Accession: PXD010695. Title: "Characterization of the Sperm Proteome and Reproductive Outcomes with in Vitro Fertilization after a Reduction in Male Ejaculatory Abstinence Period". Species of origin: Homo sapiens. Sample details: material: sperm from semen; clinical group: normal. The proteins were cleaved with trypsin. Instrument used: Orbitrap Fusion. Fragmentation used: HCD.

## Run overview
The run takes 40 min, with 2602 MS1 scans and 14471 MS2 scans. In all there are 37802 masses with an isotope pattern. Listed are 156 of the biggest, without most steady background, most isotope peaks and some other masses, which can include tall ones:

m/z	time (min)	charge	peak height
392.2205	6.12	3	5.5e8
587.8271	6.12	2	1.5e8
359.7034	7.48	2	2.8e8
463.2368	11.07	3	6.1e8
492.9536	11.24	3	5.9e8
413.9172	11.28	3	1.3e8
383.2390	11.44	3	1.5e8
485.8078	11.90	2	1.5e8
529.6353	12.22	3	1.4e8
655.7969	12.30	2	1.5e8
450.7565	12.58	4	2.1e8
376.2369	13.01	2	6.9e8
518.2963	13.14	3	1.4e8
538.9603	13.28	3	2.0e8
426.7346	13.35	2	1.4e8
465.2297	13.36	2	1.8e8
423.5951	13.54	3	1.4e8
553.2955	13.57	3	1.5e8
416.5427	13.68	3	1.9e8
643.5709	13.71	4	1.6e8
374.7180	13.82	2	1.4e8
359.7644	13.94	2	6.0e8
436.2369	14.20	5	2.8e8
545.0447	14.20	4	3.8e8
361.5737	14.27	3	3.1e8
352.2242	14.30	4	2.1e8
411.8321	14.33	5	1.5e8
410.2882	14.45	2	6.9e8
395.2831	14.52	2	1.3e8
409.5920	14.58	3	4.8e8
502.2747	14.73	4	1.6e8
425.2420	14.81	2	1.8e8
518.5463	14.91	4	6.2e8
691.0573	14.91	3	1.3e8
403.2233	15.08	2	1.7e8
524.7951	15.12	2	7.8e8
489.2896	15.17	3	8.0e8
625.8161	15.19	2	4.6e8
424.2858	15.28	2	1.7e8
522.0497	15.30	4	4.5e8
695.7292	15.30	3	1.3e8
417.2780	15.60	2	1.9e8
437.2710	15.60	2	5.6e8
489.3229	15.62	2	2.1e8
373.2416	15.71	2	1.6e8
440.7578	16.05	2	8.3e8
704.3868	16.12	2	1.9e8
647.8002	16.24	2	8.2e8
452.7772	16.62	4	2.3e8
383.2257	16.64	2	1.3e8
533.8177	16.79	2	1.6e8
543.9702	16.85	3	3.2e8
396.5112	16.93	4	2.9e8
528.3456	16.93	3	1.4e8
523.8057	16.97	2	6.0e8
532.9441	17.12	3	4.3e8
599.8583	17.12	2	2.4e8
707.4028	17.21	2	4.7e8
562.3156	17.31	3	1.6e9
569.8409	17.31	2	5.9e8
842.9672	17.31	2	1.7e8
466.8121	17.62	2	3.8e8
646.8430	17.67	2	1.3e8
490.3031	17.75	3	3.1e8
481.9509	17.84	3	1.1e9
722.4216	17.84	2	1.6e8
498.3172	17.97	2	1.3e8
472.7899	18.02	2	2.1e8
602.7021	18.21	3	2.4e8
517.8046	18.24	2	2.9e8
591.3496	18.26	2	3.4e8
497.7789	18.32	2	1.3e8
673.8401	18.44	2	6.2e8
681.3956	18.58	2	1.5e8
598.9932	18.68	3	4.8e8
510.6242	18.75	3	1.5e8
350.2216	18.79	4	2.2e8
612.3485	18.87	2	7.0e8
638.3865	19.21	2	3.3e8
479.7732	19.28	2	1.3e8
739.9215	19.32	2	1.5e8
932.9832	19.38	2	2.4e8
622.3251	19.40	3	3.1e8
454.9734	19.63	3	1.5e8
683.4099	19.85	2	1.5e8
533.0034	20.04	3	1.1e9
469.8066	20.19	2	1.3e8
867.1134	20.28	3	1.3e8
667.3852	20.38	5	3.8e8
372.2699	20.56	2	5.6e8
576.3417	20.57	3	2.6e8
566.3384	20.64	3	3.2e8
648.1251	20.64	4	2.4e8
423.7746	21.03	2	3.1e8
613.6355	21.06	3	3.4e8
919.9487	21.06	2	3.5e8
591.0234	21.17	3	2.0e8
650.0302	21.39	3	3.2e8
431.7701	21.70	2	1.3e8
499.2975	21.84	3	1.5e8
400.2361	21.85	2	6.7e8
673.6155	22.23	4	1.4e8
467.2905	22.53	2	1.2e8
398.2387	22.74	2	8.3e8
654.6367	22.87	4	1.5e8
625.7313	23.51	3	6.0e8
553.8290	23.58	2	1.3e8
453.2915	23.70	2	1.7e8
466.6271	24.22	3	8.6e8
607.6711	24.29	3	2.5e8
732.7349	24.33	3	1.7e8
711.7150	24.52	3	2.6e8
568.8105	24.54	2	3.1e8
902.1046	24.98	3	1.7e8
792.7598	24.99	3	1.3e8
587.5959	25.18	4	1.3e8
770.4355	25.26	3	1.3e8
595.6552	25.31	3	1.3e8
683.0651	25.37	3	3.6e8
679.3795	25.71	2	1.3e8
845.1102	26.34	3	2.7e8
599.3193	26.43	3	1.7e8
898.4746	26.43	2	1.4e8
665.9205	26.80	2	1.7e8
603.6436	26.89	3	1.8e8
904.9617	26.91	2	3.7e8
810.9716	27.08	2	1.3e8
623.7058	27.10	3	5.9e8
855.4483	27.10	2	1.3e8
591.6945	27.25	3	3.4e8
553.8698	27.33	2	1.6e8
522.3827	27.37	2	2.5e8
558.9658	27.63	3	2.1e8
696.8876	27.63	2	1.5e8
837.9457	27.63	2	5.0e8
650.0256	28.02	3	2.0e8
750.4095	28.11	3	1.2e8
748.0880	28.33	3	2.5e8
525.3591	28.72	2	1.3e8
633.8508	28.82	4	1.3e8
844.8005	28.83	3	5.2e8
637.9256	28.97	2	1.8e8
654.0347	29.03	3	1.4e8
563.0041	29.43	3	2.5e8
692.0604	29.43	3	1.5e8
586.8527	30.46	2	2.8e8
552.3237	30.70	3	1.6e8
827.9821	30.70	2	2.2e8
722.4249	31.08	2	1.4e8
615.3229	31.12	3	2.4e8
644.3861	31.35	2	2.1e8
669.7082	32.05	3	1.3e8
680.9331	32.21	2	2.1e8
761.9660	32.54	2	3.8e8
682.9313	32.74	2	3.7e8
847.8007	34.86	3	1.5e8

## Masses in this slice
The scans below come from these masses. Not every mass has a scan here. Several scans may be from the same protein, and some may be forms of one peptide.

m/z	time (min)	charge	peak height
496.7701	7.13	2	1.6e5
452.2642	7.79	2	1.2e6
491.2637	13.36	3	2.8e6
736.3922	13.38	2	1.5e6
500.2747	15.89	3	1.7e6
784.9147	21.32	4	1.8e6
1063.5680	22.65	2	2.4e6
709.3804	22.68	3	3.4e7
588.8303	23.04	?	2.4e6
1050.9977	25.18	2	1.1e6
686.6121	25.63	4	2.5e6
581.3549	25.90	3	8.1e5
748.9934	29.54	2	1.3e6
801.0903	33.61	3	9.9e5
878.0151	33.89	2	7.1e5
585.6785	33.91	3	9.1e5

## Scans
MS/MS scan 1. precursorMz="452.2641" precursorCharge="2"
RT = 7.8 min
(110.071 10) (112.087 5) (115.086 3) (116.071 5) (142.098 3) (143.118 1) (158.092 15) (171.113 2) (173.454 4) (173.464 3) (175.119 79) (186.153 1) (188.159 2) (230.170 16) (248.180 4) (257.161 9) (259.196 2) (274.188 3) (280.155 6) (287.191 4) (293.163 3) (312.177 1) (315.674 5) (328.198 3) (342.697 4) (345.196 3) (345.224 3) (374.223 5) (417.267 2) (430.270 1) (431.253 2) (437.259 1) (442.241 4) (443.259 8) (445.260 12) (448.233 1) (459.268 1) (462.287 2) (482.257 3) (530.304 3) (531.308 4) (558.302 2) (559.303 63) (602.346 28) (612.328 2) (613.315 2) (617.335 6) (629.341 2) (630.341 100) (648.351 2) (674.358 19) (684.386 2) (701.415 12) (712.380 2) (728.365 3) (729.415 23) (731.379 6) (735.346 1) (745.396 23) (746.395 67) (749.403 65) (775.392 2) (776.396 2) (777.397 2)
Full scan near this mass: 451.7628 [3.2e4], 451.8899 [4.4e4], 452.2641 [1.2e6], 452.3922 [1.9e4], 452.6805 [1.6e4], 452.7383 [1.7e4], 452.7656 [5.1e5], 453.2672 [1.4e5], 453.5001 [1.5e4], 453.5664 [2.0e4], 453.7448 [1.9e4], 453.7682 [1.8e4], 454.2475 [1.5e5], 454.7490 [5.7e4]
Ranked matches:
* [TMT6plex]-GSANAVR 99%
What each peak is: imm(R-NH3) = 112.087 | internal AV-CO = 143.118 | y1-NH3+ = 158.092 | internal AV = 171.113 | y1+ = 175.119 | cleaved tag = 230.170 | y2-NH3+ = 257.161 | a1+ = 259.196 | y2+ = 274.188 | b1+ = 287.191 | y3-NH3+ = 328.198 | y3+ = 345.224 | b2+ = 374.223 | a3+ = 417.267 | y4-NH3+ = 442.241 | parent-H2O++ = 443.259 | b3+ = 445.260 | y4+ = 459.268 | y5+ = 530.304 | a4+ = 531.308 | b4+ = 559.303 | a5+ = 602.346 | b5-H2O+ = 612.328 | b5-NH3+ = 613.315 | y6+ = 617.335 | b5+ = 630.341 | a6+ = 701.415 | b6-NH3+ = 712.380 | b6+ = 729.415

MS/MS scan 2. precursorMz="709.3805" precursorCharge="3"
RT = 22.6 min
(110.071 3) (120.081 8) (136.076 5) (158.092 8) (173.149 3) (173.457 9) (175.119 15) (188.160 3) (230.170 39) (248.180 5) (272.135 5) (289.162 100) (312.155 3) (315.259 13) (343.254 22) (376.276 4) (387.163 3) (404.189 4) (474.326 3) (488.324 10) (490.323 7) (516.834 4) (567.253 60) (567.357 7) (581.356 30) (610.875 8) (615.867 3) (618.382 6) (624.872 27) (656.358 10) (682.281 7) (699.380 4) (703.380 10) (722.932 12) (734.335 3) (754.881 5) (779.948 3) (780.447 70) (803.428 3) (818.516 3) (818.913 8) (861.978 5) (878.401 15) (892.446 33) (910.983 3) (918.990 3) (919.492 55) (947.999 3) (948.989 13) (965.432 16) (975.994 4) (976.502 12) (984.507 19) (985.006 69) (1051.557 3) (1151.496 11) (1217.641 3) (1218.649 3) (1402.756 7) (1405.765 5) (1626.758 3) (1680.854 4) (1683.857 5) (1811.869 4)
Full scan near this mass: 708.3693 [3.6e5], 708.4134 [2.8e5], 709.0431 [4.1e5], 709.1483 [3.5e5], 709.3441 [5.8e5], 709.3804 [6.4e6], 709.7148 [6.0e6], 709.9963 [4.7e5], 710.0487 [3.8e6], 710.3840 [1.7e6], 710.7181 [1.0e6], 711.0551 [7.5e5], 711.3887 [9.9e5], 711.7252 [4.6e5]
Ranked matches:
* [TMT6plex]-IFQK[TMT6plex]GESPVDYDGGR 99%
What each peak is: imm(F) = 120.081 | imm(Y) = 136.076 | y1-NH3+ = 158.092 | y1+ = 175.119 | cleaved tag = 230.170 | y3-NH3+ = 272.135 | y3+ = 289.162 | internal PVD = 312.155 | a1+ = 315.259 | b1+ = 343.254 | y4-NH3+ = 387.163 | y4+ = 404.189 | b4++ = 488.324 | b2+ = 490.323 | b5++ = 516.834 | y5+ = 567.253 | b6++ = 581.356 | b7-H2O++ = 615.867 | b3+ = 618.382 | b7++ = 624.872 | y6+ = 682.281 | parent-H2O+++ = 703.380 | b9++ = 722.932 | y12++ = 754.881 | b10++ = 780.447 | y13++ = 818.913 | b11++ = 861.978 | y8+ = 878.401 | y14++ = 892.446 | b12-NH3++ = 910.983 | b12++ = 919.492 | b13++ = 947.999 | y9+ = 965.432 | y11+ = 1151.496

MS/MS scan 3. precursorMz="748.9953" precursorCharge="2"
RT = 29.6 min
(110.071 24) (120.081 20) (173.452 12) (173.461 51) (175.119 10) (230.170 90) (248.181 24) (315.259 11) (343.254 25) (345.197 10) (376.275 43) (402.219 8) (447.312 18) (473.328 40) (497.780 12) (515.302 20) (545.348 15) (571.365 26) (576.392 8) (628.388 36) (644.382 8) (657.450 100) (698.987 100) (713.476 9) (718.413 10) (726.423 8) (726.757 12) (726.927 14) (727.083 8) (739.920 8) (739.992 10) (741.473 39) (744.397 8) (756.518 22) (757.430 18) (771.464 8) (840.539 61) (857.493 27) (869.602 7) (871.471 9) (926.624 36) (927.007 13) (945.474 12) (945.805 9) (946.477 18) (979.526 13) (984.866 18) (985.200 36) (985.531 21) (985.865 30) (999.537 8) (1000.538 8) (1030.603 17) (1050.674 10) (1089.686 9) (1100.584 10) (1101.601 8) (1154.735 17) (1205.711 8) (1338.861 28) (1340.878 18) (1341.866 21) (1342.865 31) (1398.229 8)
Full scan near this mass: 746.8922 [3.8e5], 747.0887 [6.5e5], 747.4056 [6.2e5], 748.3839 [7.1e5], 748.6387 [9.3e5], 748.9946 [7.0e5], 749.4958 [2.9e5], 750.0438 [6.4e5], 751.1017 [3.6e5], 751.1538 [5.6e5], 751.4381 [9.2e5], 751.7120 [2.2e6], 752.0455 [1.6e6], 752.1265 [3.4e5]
Ranked matches:
* [TMT6plex]-LK[Succinyl]GIVPLAK[TMT6plex] 90%
What each peak is: cleaved tag = 230.170 | a1+ = 315.259 | b1+ = 343.254 | y1+ = 376.275 | y2+ = 447.312 | b2+ = 571.365 | b3+ = 628.388 | y4+ = 657.450 | a4+ = 713.476 | parent-H2O++ = 739.992 | b4+ = 741.473 | y5+ = 756.518 | b5+ = 840.539 | y6+ = 869.602 | y7+ = 926.624 | b7+ = 1050.674 | y8+ = 1154.735

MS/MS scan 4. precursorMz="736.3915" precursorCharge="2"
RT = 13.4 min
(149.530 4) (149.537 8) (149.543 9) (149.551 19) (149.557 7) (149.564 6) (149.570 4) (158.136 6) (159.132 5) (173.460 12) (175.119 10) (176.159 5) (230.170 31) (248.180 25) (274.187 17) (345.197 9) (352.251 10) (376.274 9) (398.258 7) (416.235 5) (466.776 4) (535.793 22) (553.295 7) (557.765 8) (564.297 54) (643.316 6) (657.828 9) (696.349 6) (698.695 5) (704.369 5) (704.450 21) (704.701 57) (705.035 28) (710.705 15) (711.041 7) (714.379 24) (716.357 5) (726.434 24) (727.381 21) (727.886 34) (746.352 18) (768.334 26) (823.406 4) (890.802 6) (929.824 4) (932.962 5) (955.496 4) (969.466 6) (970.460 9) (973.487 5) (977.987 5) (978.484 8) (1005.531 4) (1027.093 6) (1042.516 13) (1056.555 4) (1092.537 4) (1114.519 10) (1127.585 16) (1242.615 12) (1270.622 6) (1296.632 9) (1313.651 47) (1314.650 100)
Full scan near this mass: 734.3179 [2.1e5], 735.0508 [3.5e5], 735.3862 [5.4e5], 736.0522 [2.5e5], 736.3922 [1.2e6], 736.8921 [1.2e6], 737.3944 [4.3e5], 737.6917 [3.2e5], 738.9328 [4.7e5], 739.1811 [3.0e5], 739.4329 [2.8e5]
Ranked matches:
* [TMT6plex]-DATNDQVTK[TMT6plex] plus a sodium ion in place of a proton (+21.982 Da), site not determined 90%
What each peak is: cleaved tag = 230.170 | b1+ = 345.197 | y1+ = 376.274 | b2+ = 416.235 | y8++ = 564.297 | y4+ = 704.450 | parent-H2O++ = 727.381 | parent-NH3++ = 727.886 | b5+ = 768.334 | y6+ = 955.496 | y7+ = 1056.555 | y8+ = 1127.585

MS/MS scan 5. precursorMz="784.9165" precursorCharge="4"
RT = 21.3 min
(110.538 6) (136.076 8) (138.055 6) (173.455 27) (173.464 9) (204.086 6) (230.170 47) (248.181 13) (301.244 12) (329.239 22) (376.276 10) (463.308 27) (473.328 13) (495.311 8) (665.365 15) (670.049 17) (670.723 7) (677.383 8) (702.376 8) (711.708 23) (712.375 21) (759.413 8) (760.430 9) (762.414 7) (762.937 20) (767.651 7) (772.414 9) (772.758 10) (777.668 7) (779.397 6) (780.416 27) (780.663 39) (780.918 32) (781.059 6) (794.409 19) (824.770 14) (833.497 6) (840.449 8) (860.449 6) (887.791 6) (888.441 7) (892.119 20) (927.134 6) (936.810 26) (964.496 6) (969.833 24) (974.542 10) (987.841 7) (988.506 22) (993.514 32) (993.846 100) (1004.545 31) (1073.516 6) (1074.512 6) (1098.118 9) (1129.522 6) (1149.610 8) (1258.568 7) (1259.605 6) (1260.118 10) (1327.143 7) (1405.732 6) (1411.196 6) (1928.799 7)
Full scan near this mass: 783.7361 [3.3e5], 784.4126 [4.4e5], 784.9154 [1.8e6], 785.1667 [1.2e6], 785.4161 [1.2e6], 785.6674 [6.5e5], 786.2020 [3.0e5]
Ranked matches:
* [TMT6plex]-VFSNYC[Carbamidomethyl]EEC[Carbamidomethyl]K[TMT6plex]K[TMT6plex]PIESDSK[TMT6plex] 99%
What each peak is: imm(Y) = 136.076 | cleaved tag = 230.170 | a1+ = 301.244 | b1+ = 329.239 | y1+ = 376.276 | y2+ = 463.308 | y4+ = 665.365 | y11+++ = 670.049 | b4+ = 677.383 | b11+++ = 711.708 | parent-H2O++++ = 780.416 | parent-NH3++++ = 780.663 | parent-NH3++++ iso1 = 780.918 | y5+ = 794.409 | b14+++ = 824.770 | b5+ = 840.449 | y16+++ = 887.791 | b10++ = 888.441 | b16+++ = 892.119 | y17+++ = 936.810 | y7+ = 1004.545 | b7+ = 1129.522 | b8+ = 1258.568

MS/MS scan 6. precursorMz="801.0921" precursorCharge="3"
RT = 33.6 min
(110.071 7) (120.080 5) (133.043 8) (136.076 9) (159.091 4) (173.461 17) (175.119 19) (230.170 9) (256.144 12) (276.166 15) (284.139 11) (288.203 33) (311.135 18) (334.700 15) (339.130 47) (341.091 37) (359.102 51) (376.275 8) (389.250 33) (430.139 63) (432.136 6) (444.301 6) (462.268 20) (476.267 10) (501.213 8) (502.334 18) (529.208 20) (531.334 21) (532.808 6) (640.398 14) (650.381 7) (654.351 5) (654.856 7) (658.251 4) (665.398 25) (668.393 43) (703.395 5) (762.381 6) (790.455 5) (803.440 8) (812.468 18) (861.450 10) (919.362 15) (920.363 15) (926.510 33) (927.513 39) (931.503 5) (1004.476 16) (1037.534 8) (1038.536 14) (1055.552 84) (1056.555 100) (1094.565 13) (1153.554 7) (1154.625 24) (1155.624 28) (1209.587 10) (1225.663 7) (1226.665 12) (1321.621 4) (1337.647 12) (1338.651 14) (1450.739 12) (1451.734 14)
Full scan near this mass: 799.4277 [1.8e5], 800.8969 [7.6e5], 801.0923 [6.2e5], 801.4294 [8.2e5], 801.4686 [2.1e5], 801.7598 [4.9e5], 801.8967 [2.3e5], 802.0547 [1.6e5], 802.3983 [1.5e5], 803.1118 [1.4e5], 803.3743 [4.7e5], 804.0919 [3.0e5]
Ranked matches:
* [TMT6plex]-TLSHPWLQDYQTWLDLR 90%
What each peak is: imm(H) = 110.071 | imm(Y) = 136.076 | imm(W) = 159.091 | y1+ = 175.119 | cleaved tag = 230.170 | y2+ = 288.203 | b4++ = 334.700 | b2+ = 444.301 | b6++ = 476.267 | b3+ = 531.334 | b7++ = 532.808 | a4+ = 640.398 | b4-H2O+ = 650.381 | b9++ = 654.351 | b9++ iso1 = 654.856 | b4+ = 668.393 | y6+ = 803.440 | y7+ = 931.503 | y8+ = 1094.565 | y9+ = 1209.587 | y10+ = 1337.647 | y10+ iso1 = 1338.651 | y11+ = 1450.739 | y11+ iso1 = 1451.734

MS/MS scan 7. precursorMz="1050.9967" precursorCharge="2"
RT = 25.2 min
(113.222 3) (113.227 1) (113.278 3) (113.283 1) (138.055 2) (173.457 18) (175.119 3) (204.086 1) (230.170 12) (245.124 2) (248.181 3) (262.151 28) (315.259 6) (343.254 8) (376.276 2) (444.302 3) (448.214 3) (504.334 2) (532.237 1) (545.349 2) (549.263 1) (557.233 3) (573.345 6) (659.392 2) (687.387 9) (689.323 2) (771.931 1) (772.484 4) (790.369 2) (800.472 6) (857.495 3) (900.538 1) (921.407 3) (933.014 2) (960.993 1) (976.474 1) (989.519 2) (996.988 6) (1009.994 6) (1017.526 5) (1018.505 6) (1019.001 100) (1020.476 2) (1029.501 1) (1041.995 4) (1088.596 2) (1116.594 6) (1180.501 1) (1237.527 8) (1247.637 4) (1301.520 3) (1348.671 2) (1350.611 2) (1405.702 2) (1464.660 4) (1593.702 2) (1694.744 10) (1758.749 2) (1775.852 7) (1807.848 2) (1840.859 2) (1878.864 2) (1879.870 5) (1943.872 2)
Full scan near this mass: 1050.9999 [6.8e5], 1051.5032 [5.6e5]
Ranked matches:
* [TMT6plex]-ITENIGC[Carbamidomethyl]VMTGM[Oxidation]TADSR 99%
What each peak is: y1+ = 175.119 | cleaved tag = 230.170 | y2-NH3+ = 245.124 | y2+ = 262.151 | a1+ = 315.259 | b1+ = 343.254 | b2+ = 444.302 | y4+ = 448.214 | y5-NH3+ = 532.237 | a3+ = 545.349 | y5+ = 549.263 | b3+ = 573.345 | a4+ = 659.392 | b4+ = 687.387 | y7-CH4SO+ = 689.323 | y8-CH4SO+ = 790.369 | b5+ = 800.472 | b6+ = 857.495 | y9-CH4SO+ = 921.407 | b7+ = 1017.526 | parent-CH4SO++ = 1019.001 | y10-CH4SO+ = 1020.476 | parent-H2O++ = 1041.995 | a8+ = 1088.596 | b8+ = 1116.594 | y11-CH4SO+ = 1180.501 | y12-CH4SO+ = 1237.527 | b9+ = 1247.637 | y12+ = 1301.520 | b10+ = 1348.671 | y13-CH4SO+ = 1350.611 | b11+ = 1405.702 | y14-CH4SO+ = 1464.660 | y15-CH4SO+ = 1593.702 | y16-CH4SO+ = 1694.744 | y16+ = 1758.749 | b15-CH4SO+ = 1775.852

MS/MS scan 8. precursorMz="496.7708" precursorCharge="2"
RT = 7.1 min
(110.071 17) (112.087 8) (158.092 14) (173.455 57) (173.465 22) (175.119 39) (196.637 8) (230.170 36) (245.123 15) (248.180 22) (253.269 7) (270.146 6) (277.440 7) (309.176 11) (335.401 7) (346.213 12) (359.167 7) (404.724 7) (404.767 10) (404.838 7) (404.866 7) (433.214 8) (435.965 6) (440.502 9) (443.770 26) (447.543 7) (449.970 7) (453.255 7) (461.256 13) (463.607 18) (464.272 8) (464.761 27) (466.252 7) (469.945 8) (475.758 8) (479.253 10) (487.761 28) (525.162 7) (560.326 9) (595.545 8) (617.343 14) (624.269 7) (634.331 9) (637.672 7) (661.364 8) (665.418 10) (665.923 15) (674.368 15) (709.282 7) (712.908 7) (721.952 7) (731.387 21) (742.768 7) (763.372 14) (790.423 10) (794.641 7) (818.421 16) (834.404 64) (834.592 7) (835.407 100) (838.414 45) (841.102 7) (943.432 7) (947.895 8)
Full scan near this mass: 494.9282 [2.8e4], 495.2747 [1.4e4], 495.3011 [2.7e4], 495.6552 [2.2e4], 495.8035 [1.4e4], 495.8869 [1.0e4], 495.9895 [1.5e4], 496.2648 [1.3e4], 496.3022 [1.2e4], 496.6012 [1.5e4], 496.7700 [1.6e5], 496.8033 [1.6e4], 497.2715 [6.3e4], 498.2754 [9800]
Ranked matches:
* [TMT6plex]-GSSVGGGSR 80%
* something else 20%
What each peak is: imm(R-NH3) = 112.087 | y1-NH3+ = 158.092 | y1+ = 175.119 | cleaved tag = 230.170 | y2-NH3+ = 245.123 | y4-NH3+ = 359.167 | y5+ = 433.214 | b3+ = 461.256 | parent-H2O++ = 487.761 | b4+ = 560.326 | b5+ = 617.343 | b6+ = 674.368 | b7+ = 731.387 | a8+ = 790.423 | b8+ = 818.421

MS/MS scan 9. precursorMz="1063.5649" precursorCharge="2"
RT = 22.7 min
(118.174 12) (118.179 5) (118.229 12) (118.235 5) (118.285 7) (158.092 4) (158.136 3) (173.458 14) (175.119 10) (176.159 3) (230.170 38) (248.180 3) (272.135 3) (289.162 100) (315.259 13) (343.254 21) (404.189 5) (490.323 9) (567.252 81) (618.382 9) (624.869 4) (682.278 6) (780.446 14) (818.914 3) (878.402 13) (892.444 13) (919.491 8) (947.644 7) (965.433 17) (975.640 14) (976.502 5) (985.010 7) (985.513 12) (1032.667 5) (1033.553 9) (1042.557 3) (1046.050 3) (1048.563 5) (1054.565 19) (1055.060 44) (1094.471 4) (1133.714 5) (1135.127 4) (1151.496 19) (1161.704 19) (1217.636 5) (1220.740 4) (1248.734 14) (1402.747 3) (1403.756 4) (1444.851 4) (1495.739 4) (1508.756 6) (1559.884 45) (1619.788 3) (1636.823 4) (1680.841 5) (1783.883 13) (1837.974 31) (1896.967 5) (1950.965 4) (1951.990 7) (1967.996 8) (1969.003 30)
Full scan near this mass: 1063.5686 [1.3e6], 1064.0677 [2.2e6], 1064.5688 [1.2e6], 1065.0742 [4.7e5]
The same neutral mass as scan 2, at another charge and at about the same time. Shared peaks include that scan's y4+, y5+, y6+, y8+, y9+, y11+, y13++ and y14++.
Ranked matches:
* [TMT6plex]-IFQK[TMT6plex]GESPVDYDGGR 99%
What each peak is: y1-NH3+ = 158.092 | y1+ = 175.119 | cleaved tag = 230.170 | y3-NH3+ = 272.135 | y3+ = 289.162 | a1+ = 315.259 | b1+ = 343.254 | y4+ = 404.189 | b2+ = 490.323 | y5+ = 567.252 | b3+ = 618.382 | b7++ = 624.869 | y6+ = 682.278 | b10++ = 780.446 | y13++ = 818.914 | y8+ = 878.402 | y14++ = 892.444 | b12++ = 919.491 | a4+ = 947.644 | y9+ = 965.433 | b4+ = 975.640 | b5+ = 1032.667 | parent-H2O++ = 1054.565 | parent-NH3++ = 1055.060 | y10+ = 1094.471 | a6+ = 1133.714 | y11+ = 1151.496 | b6+ = 1161.704 | a7+ = 1220.740 | b7+ = 1248.734 | b9+ = 1444.851 | y12+ = 1508.756 | b10+ = 1559.884 | y13-NH3+ = 1619.788 | y13+ = 1636.823 | y14+ = 1783.883 | b12+ = 1837.974

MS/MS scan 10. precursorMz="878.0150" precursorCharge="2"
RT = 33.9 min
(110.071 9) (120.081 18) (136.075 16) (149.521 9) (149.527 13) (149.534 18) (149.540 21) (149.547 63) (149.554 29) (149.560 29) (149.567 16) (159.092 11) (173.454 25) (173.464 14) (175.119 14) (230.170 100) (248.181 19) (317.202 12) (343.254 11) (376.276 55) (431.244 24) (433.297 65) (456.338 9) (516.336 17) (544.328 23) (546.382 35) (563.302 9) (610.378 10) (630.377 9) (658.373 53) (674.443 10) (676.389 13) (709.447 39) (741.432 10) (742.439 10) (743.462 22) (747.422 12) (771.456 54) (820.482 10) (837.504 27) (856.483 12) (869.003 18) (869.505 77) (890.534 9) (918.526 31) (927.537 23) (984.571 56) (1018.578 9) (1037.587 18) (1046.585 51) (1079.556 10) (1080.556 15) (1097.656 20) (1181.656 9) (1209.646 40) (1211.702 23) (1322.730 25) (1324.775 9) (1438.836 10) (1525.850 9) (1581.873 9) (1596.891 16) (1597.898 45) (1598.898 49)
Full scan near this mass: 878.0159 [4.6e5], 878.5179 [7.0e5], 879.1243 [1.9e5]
Ranked matches:
* [TMT6plex]-SNLNIFQYIGK[TMT6plex] 99%
What each peak is: imm(F) = 120.081 | imm(Y) = 136.075 | cleaved tag = 230.170 | b1+ = 317.202 | y1+ = 376.276 | b2+ = 431.244 | y2+ = 433.297 | a3+ = 516.336 | b3+ = 544.328 | y3+ = 546.382 | a4+ = 630.377 | b4+ = 658.373 | y4+ = 709.447 | a5+ = 743.462 | b5+ = 771.456 | y5-NH3+ = 820.482 | y5+ = 837.504 | parent-H2O++ = 869.003 | parent-NH3++ = 869.505 | a6+ = 890.534 | b6+ = 918.526 | y6+ = 984.571 | b7+ = 1046.585 | y7+ = 1097.656 | a8+ = 1181.656 | b8+ = 1209.646 | y8+ = 1211.702 | b9+ = 1322.730 | y9+ = 1324.775 | y10+ = 1438.836

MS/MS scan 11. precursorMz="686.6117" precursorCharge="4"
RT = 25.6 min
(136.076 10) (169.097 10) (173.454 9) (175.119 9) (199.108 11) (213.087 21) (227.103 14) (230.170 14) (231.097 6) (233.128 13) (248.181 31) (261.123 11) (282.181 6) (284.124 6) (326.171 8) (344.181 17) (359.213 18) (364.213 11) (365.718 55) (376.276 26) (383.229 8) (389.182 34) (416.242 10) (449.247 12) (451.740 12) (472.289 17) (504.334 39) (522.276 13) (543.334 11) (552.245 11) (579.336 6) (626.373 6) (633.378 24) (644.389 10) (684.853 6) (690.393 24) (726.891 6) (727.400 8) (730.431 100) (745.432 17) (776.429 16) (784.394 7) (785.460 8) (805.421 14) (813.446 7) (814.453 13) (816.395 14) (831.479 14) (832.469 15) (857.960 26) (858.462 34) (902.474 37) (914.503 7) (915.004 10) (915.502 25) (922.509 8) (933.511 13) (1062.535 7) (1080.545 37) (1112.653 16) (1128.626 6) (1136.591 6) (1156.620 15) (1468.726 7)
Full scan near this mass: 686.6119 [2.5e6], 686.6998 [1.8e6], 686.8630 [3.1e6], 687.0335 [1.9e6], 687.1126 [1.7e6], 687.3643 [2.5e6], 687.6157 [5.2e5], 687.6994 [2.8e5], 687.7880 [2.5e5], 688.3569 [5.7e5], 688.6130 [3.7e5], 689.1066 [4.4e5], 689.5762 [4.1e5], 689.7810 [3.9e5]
Ranked matches:
* [TMT6plex]-ELATTSTM[Oxidation]PYQYPALTPEQK[TMT6plex] 99%
What each peak is: imm(Y) = 136.076 | internal PA = 169.097 | internal TP = 199.108 | internal PE = 227.103 | cleaved tag = 230.170 | internal PY-CO = 233.128 | internal PY = 261.123 | internal PAL = 282.181 | b1+ = 359.213 | y4++ = 365.718 | y1+ = 376.276 | internal PALT = 383.229 | internal PYQ = 389.182 | y5++ = 416.242 | y2+ = 504.334 | b3+ = 543.334 | internal PYQY = 552.245 | b4-H2O+ = 626.373 | y3+ = 633.378 | y4+ = 730.431 | b5+ = 745.432 | b6-H2O+ = 814.453 | y5+ = 831.479 | b6+ = 832.469 | b7-H2O+ = 915.502 | b7+ = 933.511 | b8-H2O+ = 1062.535 | b8+ = 1080.545 | y8+ = 1112.653 | b11+ = 1468.726

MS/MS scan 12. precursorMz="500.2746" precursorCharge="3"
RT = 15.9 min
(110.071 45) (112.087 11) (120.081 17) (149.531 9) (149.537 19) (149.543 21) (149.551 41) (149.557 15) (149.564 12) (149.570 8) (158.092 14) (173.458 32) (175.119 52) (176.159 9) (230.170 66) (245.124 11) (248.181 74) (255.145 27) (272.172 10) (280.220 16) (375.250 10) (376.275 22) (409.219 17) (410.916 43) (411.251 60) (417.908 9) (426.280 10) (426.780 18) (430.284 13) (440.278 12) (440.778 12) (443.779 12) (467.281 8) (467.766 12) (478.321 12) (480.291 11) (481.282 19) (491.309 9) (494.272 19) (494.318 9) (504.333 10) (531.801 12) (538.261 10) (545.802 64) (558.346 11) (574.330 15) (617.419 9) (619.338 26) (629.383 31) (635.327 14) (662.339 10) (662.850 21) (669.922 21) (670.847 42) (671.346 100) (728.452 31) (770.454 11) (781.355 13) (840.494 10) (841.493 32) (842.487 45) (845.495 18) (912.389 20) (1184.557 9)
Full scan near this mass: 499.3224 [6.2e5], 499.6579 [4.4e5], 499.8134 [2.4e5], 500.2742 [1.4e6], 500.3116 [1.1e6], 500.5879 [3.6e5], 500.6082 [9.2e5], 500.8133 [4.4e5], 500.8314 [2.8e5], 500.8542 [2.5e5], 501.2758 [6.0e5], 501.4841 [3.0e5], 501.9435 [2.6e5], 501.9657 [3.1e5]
Ranked matches:
* [TMT6plex]-K[TMT6plex]MGGEEFSR 99%
What each peak is: imm(R-NH3) = 112.087 | imm(F) = 120.081 | y1-NH3+ = 158.092 | y1+ = 175.119 | cleaved tag = 230.170 | y2-NH3+ = 245.124 | y3+ = 409.219 | b5++ = 481.282 | parent-H2O+++ = 494.272 | y4+ = 538.261 | b6++ = 545.802 | b7++ = 619.338 | b8++ = 662.850 | y7+ = 781.355 | y8+ = 912.389

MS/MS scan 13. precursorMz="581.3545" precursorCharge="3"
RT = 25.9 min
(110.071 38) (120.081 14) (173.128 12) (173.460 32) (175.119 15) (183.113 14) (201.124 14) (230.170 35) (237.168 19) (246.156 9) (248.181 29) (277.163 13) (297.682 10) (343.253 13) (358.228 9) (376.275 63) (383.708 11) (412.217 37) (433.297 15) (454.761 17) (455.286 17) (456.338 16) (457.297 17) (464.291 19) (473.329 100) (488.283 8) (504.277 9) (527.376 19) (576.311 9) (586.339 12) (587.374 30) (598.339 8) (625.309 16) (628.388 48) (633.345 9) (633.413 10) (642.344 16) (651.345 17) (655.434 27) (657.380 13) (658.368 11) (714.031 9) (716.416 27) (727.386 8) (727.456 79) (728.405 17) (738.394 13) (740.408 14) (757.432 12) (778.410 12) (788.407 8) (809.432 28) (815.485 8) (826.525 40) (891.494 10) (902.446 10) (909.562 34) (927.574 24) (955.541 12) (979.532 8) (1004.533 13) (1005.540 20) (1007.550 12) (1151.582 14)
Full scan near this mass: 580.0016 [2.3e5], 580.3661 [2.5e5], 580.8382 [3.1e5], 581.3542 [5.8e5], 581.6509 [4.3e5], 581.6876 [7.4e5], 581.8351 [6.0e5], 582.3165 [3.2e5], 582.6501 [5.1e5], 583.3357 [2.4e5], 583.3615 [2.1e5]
Ranked matches:
* [TMT6plex]-IEVGVVTVENPK[TMT6plex] 99%
What each peak is: cleaved tag = 230.170 | y2++ = 237.168 | b1+ = 343.253 | y1+ = 376.275 | y2+ = 473.329 | y3+ = 587.374 | b4+ = 628.388 | y4+ = 716.416 | b5+ = 727.456 | y5+ = 815.485 | b6+ = 826.525 | b7-H2O+ = 909.562 | b7+ = 927.574

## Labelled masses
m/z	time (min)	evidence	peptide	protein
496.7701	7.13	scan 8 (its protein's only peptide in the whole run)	[TMT6plex]-GSSVGGGSR (uncertain)	MAP3K5, if the peptide is right (rests on one peptide)
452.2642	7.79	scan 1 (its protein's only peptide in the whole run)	[TMT6plex]-GSANAVR	TIMM17B (rests on one peptide)
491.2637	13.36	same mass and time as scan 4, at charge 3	[TMT6plex]-DATNDQVTK[TMT6plex] with a sodium ion in place of a proton (+21.982 Da); the site is not settled	IDH1
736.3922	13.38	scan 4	[TMT6plex]-DATNDQVTK[TMT6plex] with a sodium ion in place of a proton (+21.982 Da) (unlocalised)	IDH1
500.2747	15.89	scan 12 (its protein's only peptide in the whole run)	[TMT6plex]-K[TMT6plex]MGGEEFSR	ATL1 (rests on one peptide)
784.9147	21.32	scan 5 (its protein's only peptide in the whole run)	[TMT6plex]-VFSNYC[Carbamidomethyl]EEC[Carbamidomethyl]K[TMT6plex]K[TMT6plex]PIESDSK[TMT6plex]	FHL5 (rests on one peptide)
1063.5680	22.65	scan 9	[TMT6plex]-IFQK[TMT6plex]GESPVDYDGGR	PDIA6
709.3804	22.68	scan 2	[TMT6plex]-IFQK[TMT6plex]GESPVDYDGGR	PDIA6
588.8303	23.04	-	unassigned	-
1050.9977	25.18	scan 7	[TMT6plex]-ITENIGC[Carbamidomethyl]VMTGM[Oxidation]TADSR	PSMA6
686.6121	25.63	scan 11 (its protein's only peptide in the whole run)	[TMT6plex]-ELATTSTM[Oxidation]PYQYPALTPEQK[TMT6plex]	ALDOA (rests on one peptide)
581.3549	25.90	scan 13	[TMT6plex]-IEVGVVTVENPK[TMT6plex]	PSMA6
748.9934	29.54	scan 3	[TMT6plex]-LK[Succinyl]GIVPLAK[TMT6plex]	PDIA3
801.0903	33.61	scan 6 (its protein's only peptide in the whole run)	[TMT6plex]-TLSHPWLQDYQTWLDLR	PRKD1 (rests on one peptide)
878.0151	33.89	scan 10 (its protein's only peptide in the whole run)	[TMT6plex]-SNLNIFQYIGK[TMT6plex]	MTTP (rests on one peptide)
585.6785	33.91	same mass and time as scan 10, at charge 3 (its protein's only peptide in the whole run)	[TMT6plex]-SNLNIFQYIGK[TMT6plex]	MTTP (rests on one peptide)

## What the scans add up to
- Scans 7 and 13: 2 peptides of Proteasome subunit alpha type-6 (PSMA6, P60900). These scans cover residues 72-88 and 215-226 of its 246 residues.